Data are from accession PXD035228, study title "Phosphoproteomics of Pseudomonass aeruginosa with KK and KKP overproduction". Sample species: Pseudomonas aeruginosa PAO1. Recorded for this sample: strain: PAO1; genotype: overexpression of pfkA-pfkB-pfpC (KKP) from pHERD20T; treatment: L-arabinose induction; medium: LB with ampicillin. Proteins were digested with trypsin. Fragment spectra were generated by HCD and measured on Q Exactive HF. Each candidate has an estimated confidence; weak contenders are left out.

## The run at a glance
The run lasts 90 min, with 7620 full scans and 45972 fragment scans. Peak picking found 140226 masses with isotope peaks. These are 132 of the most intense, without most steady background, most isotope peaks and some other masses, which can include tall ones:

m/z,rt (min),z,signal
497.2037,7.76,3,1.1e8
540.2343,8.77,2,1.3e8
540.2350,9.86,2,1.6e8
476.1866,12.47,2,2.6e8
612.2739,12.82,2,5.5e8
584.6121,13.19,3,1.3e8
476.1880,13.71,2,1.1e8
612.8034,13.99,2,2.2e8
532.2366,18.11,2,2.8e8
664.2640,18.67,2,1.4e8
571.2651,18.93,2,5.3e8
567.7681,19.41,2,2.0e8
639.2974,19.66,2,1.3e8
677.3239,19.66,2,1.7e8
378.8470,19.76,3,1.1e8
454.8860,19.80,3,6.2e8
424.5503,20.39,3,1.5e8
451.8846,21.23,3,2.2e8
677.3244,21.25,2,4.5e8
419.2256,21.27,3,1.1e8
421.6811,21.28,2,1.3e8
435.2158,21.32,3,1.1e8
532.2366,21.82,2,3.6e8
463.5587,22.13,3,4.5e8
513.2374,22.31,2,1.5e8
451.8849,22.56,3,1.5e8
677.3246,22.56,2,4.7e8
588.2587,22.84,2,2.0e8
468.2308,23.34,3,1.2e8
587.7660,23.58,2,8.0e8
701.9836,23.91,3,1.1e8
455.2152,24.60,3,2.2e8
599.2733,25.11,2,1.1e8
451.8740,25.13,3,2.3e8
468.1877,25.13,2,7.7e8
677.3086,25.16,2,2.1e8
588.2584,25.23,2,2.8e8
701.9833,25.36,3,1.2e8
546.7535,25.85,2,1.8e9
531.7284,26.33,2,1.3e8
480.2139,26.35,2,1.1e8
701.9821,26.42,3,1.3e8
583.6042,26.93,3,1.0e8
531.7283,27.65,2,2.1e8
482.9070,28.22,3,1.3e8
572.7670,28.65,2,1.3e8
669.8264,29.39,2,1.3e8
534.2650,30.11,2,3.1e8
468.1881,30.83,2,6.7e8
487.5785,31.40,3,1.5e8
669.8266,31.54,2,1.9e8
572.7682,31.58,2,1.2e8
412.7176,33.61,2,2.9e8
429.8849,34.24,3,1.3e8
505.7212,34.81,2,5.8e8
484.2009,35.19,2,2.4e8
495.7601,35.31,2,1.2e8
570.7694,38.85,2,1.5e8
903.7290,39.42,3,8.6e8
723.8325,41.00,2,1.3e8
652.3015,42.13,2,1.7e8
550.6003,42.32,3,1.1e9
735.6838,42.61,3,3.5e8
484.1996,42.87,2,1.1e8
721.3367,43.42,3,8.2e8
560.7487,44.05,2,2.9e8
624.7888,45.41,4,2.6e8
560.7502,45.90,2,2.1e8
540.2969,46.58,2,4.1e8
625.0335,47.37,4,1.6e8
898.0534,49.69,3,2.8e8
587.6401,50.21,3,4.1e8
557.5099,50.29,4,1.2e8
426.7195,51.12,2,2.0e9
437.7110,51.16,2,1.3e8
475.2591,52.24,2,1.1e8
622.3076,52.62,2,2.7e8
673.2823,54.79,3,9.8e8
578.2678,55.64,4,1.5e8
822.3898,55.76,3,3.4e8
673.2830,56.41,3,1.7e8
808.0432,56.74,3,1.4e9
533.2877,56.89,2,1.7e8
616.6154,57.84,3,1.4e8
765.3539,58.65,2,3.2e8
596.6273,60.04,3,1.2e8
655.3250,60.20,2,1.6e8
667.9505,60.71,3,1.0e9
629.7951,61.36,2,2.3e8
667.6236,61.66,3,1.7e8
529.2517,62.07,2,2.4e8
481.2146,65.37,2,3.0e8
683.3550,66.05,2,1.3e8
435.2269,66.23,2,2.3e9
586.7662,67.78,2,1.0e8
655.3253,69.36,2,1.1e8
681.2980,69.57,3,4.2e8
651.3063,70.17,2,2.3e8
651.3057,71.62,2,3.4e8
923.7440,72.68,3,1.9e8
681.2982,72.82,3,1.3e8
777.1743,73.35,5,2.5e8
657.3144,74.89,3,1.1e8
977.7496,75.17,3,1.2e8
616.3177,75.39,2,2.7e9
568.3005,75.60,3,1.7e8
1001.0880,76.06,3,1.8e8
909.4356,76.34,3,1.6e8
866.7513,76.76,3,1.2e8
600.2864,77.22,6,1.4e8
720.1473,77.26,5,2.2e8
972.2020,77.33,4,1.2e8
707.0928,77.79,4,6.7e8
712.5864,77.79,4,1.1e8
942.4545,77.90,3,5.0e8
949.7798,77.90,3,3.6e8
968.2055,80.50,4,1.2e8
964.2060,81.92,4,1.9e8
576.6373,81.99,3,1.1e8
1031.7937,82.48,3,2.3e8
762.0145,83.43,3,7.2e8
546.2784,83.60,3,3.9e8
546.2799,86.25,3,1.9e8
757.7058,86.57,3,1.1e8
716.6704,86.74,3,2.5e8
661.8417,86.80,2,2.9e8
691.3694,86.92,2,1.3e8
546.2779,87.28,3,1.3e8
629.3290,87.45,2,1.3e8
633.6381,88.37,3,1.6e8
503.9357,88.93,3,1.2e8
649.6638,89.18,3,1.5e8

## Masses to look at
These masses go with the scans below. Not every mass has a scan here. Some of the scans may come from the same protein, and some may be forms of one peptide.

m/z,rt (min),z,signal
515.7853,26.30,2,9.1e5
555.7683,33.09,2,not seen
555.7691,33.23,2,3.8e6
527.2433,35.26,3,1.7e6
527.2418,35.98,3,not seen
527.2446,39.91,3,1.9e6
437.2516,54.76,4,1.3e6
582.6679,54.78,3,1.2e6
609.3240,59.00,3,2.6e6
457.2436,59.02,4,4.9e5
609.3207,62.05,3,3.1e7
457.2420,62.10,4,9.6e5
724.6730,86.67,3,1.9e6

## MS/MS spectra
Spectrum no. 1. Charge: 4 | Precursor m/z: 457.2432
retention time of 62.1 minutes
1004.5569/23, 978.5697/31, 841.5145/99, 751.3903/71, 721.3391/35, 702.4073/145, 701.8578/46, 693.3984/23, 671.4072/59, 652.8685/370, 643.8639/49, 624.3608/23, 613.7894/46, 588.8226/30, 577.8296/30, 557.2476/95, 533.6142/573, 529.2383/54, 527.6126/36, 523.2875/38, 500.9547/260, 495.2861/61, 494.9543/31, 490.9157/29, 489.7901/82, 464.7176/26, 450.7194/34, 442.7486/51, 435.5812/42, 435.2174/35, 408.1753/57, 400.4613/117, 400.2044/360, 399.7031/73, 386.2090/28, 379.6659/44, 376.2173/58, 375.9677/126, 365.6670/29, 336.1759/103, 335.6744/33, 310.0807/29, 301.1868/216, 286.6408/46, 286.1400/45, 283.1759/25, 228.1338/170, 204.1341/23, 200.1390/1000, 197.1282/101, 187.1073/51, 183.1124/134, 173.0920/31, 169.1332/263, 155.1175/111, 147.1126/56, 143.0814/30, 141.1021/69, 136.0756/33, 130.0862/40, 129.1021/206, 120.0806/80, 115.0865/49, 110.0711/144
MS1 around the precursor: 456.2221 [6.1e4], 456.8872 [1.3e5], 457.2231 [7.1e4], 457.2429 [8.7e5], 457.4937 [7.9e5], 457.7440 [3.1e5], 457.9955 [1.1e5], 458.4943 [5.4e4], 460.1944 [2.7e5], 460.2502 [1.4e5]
Leading candidate: NIPVGS(ph)TVHGIELKPGK [65%] or NIPVGST(ph)VHGIELKPGK [35%]
Ions assigned for the first candidate: 200.1390 [a2], 533.6142 [y15^3], 652.8685 [y13-98^2], 169.1332 [int. PV-28], 301.1868 [y3], 129.1021 [y1-18], 228.1338 [b2], 702.4073 [y14-98^2], 110.0711 [imm. H], 400.4613 [y15^4], 197.1282 [int. PV], 841.5145 [y8], 489.7901 [y9^2], 751.3903 [y14^2], 671.4072 [y6], 147.1126 [y1], 187.1073 [y2-17], 701.8578 [y13^2], 130.0862 [y1-17], 978.5697 [y9], 283.1759 [y3-18], 624.3608 [y12-98^2], 204.1341 [y2]

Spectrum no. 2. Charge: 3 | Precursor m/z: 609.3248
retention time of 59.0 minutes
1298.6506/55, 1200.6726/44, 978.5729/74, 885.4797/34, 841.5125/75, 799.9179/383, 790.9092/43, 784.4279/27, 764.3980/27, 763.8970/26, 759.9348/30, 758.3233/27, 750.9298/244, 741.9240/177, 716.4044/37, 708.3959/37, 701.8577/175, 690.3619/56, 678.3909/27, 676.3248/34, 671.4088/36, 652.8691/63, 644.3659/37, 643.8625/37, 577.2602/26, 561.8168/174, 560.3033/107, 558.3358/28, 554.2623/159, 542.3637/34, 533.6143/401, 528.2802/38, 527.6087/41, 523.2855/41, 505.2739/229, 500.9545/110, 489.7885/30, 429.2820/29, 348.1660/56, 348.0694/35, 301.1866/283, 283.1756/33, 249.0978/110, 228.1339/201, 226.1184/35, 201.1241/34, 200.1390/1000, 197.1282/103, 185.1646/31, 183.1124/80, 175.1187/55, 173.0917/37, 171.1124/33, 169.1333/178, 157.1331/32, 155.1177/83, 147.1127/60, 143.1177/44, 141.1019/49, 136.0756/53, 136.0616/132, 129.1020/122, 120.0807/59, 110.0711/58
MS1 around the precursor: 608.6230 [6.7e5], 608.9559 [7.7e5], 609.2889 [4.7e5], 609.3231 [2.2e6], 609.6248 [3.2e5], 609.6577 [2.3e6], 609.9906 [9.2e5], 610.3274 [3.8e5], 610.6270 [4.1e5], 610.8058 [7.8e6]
Leading candidate: NIPVGS(ph)TVHGIELKPGK [55%] or NIPVGST(ph)VHGIELKPGK [45%]
Ions assigned for the first candidate: 200.1390 [a2], 533.6143 [y15^3], 799.9179 [y15^2], 301.1866 [y3], 750.9298 [y15-98^2], 228.1339 [b2], 169.1333 [int. PV-28], 701.8577 [y13^2], 129.1020 [y1-18], 197.1282 [int. PV], 183.1124 [int. TV-18], 841.5125 [y8], 978.5729 [y9], 652.8691 [y13-98^2], 147.1127 [y1], 110.0711 [imm. H], 143.1177 [int. GI-28], 790.9092 [y15-18^2], 671.4088 [y6], 201.1241 [int. TV], 542.3637 [y5], 283.1756 [y3-18], 171.1124 [int. GI], 489.7885 [y9^2], 429.2820 [y4]

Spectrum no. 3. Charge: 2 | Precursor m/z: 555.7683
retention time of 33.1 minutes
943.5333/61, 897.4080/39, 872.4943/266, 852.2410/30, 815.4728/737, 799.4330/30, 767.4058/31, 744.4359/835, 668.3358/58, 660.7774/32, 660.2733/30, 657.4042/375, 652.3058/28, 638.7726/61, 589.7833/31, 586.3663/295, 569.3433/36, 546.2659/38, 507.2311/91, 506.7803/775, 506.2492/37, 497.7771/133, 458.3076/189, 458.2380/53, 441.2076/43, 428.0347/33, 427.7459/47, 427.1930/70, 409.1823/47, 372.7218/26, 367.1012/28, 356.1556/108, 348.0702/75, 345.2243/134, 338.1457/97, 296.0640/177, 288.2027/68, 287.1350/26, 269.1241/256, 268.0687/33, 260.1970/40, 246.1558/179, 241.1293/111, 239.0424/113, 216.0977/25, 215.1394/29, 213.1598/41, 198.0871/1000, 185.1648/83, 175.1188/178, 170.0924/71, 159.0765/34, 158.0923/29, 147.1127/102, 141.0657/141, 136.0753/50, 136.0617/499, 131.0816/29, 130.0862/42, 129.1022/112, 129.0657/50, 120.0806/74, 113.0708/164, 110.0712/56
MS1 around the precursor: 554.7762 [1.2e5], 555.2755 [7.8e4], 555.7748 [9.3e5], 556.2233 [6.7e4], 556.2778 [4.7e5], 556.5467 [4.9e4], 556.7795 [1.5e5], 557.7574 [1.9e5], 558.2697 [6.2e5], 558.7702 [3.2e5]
Leading candidate: S(ph)AGASAQLVAR [99%]
Ions assigned: 198.0871 [b3-98], 744.4359 [y7], 506.7803 [precursor-98^2], 815.4728 [y8], 657.4042 [y6], 586.3663 [y5], 872.4943 [y9], 269.1241 [b4-98], 458.3076 [y4], 246.1558 [y2], 175.1188 [y1], 296.0640 [b3], 141.0657 [b2-98], 345.2243 [y3], 239.0424 [b2], 356.1556 [b5-98], 185.1648 [int. LV-28], 427.1930 [b6-98], 943.5333 [y10], 668.3358 [b8-98], 129.0657 [int. AG], 427.7459 [y9-18^2], 213.1598 [int. LV], 569.3433 [y5-17], 159.0765 [int. AS], 268.0687 [a3], 767.4058 [b9-98], 131.0816 [int. AS-28], 158.0923 [y1-17], 367.1012 [b4], 372.7218 [y7^2], 287.1350 [int. SAQ], 216.0977 [int. GAS]

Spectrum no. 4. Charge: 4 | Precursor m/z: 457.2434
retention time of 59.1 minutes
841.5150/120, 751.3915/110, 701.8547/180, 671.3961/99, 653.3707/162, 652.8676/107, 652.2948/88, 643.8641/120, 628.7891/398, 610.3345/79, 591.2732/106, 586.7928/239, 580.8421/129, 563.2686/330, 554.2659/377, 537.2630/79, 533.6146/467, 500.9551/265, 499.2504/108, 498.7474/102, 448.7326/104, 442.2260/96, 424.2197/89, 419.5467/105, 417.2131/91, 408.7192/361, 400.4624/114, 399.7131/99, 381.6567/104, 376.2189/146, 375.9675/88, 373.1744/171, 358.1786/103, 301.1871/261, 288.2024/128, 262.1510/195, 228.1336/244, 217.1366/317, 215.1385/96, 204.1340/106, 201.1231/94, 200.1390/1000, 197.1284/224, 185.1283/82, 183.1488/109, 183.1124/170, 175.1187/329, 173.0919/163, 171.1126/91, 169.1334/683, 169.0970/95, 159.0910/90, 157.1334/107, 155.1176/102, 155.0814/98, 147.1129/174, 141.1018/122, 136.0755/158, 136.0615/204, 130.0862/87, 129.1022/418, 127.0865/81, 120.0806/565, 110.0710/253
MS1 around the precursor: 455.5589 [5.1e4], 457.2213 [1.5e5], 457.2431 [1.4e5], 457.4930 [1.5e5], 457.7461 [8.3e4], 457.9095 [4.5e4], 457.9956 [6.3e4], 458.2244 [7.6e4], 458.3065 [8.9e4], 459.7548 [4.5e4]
Leading candidate: NIPVGST(ph)VHGIELKPGK [90%] or NIPVGS(ph)TVHGIELKPGK [10%]
Ions assigned for the first candidate: 200.1390 [a2], 533.6146 [y15^3], 129.1022 [y1-18], 301.1871 [y3], 110.0710 [imm. H], 228.1336 [b2], 701.8547 [y13^2], 147.1129 [y1], 653.3707 [y13-98^2 M+1], 580.8421 [y11-98^2], 841.5150 [y8], 400.4624 [y15^4], 751.3915 [y14^2], 652.8676 [y13-98^2], 204.1340 [y2], 130.0862 [y1-17]

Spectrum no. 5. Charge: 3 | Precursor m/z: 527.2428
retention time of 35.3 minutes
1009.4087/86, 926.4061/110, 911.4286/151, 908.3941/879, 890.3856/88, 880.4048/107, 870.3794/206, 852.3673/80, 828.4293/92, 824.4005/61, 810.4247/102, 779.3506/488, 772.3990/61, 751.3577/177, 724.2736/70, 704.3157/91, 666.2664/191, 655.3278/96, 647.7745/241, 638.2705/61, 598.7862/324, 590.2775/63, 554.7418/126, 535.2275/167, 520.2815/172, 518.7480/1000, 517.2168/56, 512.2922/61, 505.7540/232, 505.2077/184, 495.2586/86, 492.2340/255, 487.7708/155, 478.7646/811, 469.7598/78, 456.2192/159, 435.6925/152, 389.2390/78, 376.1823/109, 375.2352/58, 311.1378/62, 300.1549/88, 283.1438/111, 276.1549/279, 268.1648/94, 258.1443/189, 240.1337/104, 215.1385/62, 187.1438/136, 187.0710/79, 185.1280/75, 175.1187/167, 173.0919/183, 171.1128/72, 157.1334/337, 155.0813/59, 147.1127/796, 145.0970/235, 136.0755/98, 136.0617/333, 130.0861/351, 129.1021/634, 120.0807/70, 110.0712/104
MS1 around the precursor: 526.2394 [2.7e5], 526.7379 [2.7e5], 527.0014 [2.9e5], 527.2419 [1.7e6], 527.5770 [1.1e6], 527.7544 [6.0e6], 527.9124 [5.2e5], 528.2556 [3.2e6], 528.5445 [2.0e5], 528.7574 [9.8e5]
Leading candidate: ATLGEVSNS(ph)EHSLR [90%] or ATLGEVS(ph)NSEHSLR [10%]
Ions assigned for the first candidate: 598.7862 [y11-98^2], 647.7745 [y11^2], 145.0970 [a2], 505.7540 [y9-98^2], 505.2077 [y8^2], 173.0919 [b2], 175.1187 [y1], 456.2192 [y8-98^2], 911.4286 [y8-98], 554.7418 [y9^2], 110.0712 [imm. H], 655.3278 [y12-98^2], 268.1648 [b3-18], 704.3157 [y12^2], 300.1549 [int. LGE], 1009.4087 [y8], 824.4005 [y7-98], 512.2922 [y4], 155.0813 [b2-18], 375.2352 [y3]

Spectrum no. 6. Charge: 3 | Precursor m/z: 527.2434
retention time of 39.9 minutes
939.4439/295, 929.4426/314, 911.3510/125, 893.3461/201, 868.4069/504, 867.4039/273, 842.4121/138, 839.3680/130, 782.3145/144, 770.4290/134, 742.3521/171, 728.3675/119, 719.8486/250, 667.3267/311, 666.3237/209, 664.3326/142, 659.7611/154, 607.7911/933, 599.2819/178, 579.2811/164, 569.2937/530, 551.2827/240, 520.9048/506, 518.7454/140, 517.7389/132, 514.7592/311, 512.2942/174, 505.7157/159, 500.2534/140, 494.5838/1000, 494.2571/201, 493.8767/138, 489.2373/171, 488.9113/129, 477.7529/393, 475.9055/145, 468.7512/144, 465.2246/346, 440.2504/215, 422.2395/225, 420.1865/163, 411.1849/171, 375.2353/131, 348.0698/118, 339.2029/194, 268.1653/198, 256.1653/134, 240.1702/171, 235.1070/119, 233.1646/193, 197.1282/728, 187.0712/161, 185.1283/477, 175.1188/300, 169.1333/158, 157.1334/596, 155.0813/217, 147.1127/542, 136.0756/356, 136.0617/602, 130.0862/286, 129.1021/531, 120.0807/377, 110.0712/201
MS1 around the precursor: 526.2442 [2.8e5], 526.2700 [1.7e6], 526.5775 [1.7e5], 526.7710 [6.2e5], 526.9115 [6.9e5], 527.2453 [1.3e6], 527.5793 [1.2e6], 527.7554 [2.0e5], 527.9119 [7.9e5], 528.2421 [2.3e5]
The same precursor as scan 5, but 5 min later. A modification may sit on another residue here, which would move the fragments between the two sites. Recurring here: that scan's y1, y3 and y4.
Leading candidate: AT(ph)LGEVSNSEHSLR [99%]
Ions assigned: 494.5838 [precursor-98^3], 607.7911 [y11^2], 465.2246 [y8^2], 929.4426 [y8], 514.7592 [y9^2], 175.1188 [y1], 155.0813 [b2-98], 110.0712 [imm. H], 268.1653 [b3-98], 599.2819 [y11-17^2], 512.2942 [y4], 579.2811 [y10^2], 664.3326 [y12^2], 842.4121 [y7], 375.2353 [y3], 728.3675 [y6]

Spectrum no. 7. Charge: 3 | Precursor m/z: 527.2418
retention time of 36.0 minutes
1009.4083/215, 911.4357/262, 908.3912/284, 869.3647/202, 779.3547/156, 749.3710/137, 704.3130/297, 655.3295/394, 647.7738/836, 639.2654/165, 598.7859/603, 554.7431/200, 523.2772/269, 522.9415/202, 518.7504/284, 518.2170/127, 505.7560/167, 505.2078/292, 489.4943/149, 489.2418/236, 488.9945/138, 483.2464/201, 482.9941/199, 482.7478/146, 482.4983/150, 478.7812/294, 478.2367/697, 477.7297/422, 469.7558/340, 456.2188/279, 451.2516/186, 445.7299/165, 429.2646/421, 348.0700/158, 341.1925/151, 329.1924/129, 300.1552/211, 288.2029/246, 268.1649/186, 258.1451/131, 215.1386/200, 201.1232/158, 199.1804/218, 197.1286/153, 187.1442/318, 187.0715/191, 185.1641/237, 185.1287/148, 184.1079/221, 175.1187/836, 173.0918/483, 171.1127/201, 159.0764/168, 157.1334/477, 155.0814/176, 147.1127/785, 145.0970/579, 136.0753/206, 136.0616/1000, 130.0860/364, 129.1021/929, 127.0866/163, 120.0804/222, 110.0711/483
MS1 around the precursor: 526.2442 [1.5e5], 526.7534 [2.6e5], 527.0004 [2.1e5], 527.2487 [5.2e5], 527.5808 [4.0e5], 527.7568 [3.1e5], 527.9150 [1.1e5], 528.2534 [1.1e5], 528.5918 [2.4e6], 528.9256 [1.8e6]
Leading candidate: ATLGEVSNS(ph)EHSLR [35%] or ATLGEVSNSEHS(ph)LR [30%] or ATLGEVS(ph)NSEHSLR [25%]
Ions assigned for the first candidate: 175.1187 [y1], 647.7738 [y11^2], 598.7859 [y11-98^2], 145.0970 [a2], 110.0711 [imm. H], 173.0918 [b2], 655.3295 [y12-98^2], 704.3130 [y12^2], 505.2078 [y8^2], 456.2188 [y8-98^2], 911.4357 [y8-98], 288.2029 [y2], 1009.4083 [y8], 300.1552 [int. LGE], 554.7431 [y9^2], 268.1649 [b3-18], 155.0814 [b2-18], 505.7560 [y9-98^2], 639.2654 [y11-17^2]

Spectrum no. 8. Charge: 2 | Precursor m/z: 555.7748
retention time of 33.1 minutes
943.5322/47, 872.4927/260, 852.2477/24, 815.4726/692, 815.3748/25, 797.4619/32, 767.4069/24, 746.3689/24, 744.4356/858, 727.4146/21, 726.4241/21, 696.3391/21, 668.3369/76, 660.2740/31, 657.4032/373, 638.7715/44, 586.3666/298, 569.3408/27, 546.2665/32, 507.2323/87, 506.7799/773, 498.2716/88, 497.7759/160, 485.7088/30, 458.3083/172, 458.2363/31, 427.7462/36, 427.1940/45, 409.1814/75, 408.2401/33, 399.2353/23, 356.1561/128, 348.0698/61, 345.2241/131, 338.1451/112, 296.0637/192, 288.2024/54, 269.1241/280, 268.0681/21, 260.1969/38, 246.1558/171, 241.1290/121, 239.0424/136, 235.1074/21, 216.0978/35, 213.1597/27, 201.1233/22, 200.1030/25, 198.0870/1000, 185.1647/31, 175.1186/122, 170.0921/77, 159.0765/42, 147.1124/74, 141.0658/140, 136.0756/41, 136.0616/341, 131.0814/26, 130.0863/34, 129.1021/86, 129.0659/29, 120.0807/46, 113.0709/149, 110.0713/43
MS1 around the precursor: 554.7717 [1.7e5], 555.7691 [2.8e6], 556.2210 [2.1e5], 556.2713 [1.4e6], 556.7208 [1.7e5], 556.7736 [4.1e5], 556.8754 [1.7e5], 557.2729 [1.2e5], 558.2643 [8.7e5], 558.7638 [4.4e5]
The same precursor as scan 3 and at about the same time. Shared peaks include that scan's y3, y4, y5, y6, y7, y8, y9 and y10.
Leading candidate: S(ph)AGASAQLVAR [90%]
Ions assigned: 198.0870 [b3-98], 744.4356 [y7], 506.7799 [precursor-98^2], 815.4726 [y8], 657.4032 [y6], 586.3666 [y5], 269.1241 [b4-98], 872.4927 [y9], 296.0637 [b3], 458.3083 [y4], 246.1558 [y2], 141.0658 [b2-98], 239.0424 [b2], 345.2241 [y3], 356.1561 [b5-98], 175.1186 [y1], 668.3369 [b8-98], 943.5322 [y10], 427.1940 [b6-98], 159.0765 [int. AS], 427.7462 [y9-18^2], 216.0978 [int. GAS], 408.2401 [y8^2], 797.4619 [y8-18], 185.1647 [int. LV-28], 129.0659 [int. AG], 569.3408 [y5-17], 213.1597 [int. LV], 131.0814 [int. AS-28], 200.1030 [int. AQ], 767.4069 [b9-98], 399.2353 [y8-18^2], 268.0681 [a3], 727.4146 [y7-17], 726.4241 [y7-18]

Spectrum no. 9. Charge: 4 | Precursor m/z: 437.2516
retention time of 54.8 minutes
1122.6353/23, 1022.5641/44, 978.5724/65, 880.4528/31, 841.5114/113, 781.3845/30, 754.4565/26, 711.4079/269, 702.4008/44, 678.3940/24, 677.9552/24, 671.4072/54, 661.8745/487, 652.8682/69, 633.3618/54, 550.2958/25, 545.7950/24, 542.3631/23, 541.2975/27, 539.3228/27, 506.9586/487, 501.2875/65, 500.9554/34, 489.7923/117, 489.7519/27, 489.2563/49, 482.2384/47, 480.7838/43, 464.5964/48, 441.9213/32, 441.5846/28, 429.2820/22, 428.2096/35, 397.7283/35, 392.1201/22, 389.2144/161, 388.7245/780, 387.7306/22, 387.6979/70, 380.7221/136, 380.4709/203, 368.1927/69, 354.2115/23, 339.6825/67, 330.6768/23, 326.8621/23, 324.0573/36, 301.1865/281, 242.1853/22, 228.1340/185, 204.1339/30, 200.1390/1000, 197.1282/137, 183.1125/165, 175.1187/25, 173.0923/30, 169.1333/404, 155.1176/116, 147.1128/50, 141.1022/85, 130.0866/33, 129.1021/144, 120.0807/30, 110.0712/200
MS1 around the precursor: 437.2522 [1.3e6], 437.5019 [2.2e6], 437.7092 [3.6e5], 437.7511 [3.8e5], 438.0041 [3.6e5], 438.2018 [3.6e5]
Relative to scan 4, the neutral mass is about 79.97 Da lighter. Recurring here: that scan's b2, y1, y2, y3 and y8. Shifted by that mass, divided by the ion's charge: scan 4's y13^2 to 661.8745, y14^2 to 711.4079, y15^3 to 506.9586, y15^4 to 380.4709.
Leading candidate: NIPVGSTVHGIELKPGK [99%]
Ions assigned: 200.1390 [a2], 661.8745 [y13^2], 506.9586 [y15^3], 169.1333 [int. PV-28], 301.1865 [y3], 711.4079 [y14^2], 380.4709 [y15^4], 110.0712 [imm. H], 228.1340 [b2], 129.1021 [y1-18], 197.1282 [int. PV], 380.7221 [y15^4 M+1], 489.7923 [y9^2], 841.5114 [y8], 652.8682 [y13-18^2], 978.5724 [y9], 633.3618 [y12^2], 671.4072 [y6], 147.1128 [y1], 702.4008 [y14-18^2], 480.7838 [y9-18^2], 130.0866 [y1-17], 441.9213 [y13^3 M+1], 204.1339 [y2], 441.5846 [y13^3], 539.3228 [y10^2], 541.2975 [int. PVGSTV], 550.2958 [b6-18], 326.8621 [y9^3], 542.3631 [y5], 429.2820 [y4], 242.1853 [int. LK]

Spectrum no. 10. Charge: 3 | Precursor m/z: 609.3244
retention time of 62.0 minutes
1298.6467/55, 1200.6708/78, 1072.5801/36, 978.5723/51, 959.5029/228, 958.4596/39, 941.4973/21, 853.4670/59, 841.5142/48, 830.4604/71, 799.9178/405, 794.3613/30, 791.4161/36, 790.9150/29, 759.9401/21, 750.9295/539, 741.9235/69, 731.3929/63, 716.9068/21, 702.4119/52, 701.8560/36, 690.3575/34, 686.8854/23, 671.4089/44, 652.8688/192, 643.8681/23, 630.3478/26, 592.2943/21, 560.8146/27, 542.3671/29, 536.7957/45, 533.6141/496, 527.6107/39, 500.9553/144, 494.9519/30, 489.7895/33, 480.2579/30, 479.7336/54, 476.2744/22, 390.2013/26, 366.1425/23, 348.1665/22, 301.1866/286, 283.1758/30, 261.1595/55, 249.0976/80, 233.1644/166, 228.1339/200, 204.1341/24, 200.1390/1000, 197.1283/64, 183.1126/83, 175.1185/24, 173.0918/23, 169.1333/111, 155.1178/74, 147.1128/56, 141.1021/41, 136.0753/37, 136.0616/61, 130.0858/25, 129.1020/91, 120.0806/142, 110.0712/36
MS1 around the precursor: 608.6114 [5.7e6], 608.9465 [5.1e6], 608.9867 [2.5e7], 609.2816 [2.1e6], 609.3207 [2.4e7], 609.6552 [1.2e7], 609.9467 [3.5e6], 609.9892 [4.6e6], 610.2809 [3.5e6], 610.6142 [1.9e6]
Same neutral mass as scan 4, in a different charge state, but 3 min later. A modification may sit on another residue here, which would move the fragments between the two sites. The peaks in common include that scan's b2, y1, y2, y3, y8, y13^2 and y15^3.
Leading candidate: NIPVGS(ph)TVHGIELKPGK [55%] or NIPVGST(ph)VHGIELKPGK [45%]
Ions assigned for the first candidate: 200.1390 [a2], 750.9295 [y15-98^2], 533.6141 [y15^3], 799.9178 [y15^2], 301.1866 [y3], 228.1339 [b2], 652.8688 [y13-98^2], 169.1333 [int. PV-28], 129.1020 [y1-18], 197.1283 [int. PV], 147.1128 [y1], 978.5723 [y9], 841.5142 [y8], 671.4089 [y6], 791.4161 [y15-18^2 M+1], 110.0712 [imm. H], 701.8560 [y13^2], 489.7895 [y9^2], 283.1758 [y3-18], 542.3671 [y5], 790.9150 [y15-18^2], 130.0858 [y1-17], 204.1341 [y2]

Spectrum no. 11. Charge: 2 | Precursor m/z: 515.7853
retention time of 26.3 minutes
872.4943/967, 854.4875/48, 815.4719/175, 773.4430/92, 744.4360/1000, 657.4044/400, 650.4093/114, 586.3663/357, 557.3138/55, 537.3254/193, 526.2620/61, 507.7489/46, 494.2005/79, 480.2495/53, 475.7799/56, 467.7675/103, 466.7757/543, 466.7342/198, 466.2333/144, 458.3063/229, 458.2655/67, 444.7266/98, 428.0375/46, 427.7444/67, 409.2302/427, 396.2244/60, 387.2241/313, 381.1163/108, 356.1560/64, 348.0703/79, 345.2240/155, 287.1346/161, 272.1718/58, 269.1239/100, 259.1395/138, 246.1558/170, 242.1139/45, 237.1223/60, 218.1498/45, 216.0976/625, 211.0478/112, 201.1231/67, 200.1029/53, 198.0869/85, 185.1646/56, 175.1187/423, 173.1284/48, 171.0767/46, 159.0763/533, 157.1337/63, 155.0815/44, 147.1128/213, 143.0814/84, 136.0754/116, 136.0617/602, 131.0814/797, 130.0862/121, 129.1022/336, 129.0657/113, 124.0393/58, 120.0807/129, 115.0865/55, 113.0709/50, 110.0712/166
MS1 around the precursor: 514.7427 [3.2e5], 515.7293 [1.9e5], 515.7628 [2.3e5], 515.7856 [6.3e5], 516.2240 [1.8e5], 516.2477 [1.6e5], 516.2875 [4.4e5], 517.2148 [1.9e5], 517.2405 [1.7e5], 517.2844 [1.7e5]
Against scan 3, the neutral mass is about 79.97 Da lighter. Shared peaks include scan 3's y2, y3, y4, y5, y6, y7, y8 and y9. Shifted by that mass: that scan's b2 to 159.0763, b3 to 216.0976, b4 to 287.1346.
Leading candidate: SAGASAQLVAR [99%]
Ions assigned: 744.4360 [y7], 872.4943 [y9], 131.0814 [a2], 216.0976 [b3], 159.0763 [b2], 175.1187 [y1], 657.4044 [y6], 586.3663 [y5], 458.3063 [y4], 815.4719 [y8], 246.1558 [y2], 287.1346 [b4], 345.2240 [y3], 259.1395 [a4], 129.0657 [int. AG], 269.1239 [b4-18], 198.0869 [b3-18], 427.7444 [y9-18^2], 356.1560 [b5-18], 200.1029 [int. AQ], 854.4875 [y9-18]

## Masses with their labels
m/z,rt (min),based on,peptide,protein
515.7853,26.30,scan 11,SAGASAQLVAR,rplB
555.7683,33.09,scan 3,S(ph)AGASAQLVAR,rplB
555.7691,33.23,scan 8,S(ph)AGASAQLVAR,rplB
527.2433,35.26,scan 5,ATLGEVSNS(ph)EHSLR (site uncertain),rplB
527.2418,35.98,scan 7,ATLGEVSNS(ph)EHSLR (site uncertain),rplB
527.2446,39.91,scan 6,AT(ph)LGEVSNSEHSLR,rplB
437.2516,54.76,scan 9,NIPVGSTVHGIELKPGK,rplB
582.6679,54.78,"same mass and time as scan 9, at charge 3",NIPVGSTVHGIELKPGK,rplB
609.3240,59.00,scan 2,NIPVGS(ph)TVHGIELKPGK (site uncertain),rplB
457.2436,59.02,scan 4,NIPVGST(ph)VHGIELKPGK (site uncertain),rplB
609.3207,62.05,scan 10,NIPVGS(ph)TVHGIELKPGK (site uncertain),rplB
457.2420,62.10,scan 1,NIPVGS(ph)TVHGIELKPGK (site uncertain),rplB
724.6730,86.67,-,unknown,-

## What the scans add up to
- Scans 1, 2, 3, 4, 5, 6, 7, 8, 9, 10 and 11: 3 peptides of Large ribosomal subunit protein uL2 (rplB, Q9HWD8). These scans cover residues 134-150, 157-167 and 190-203 of its 273 residues.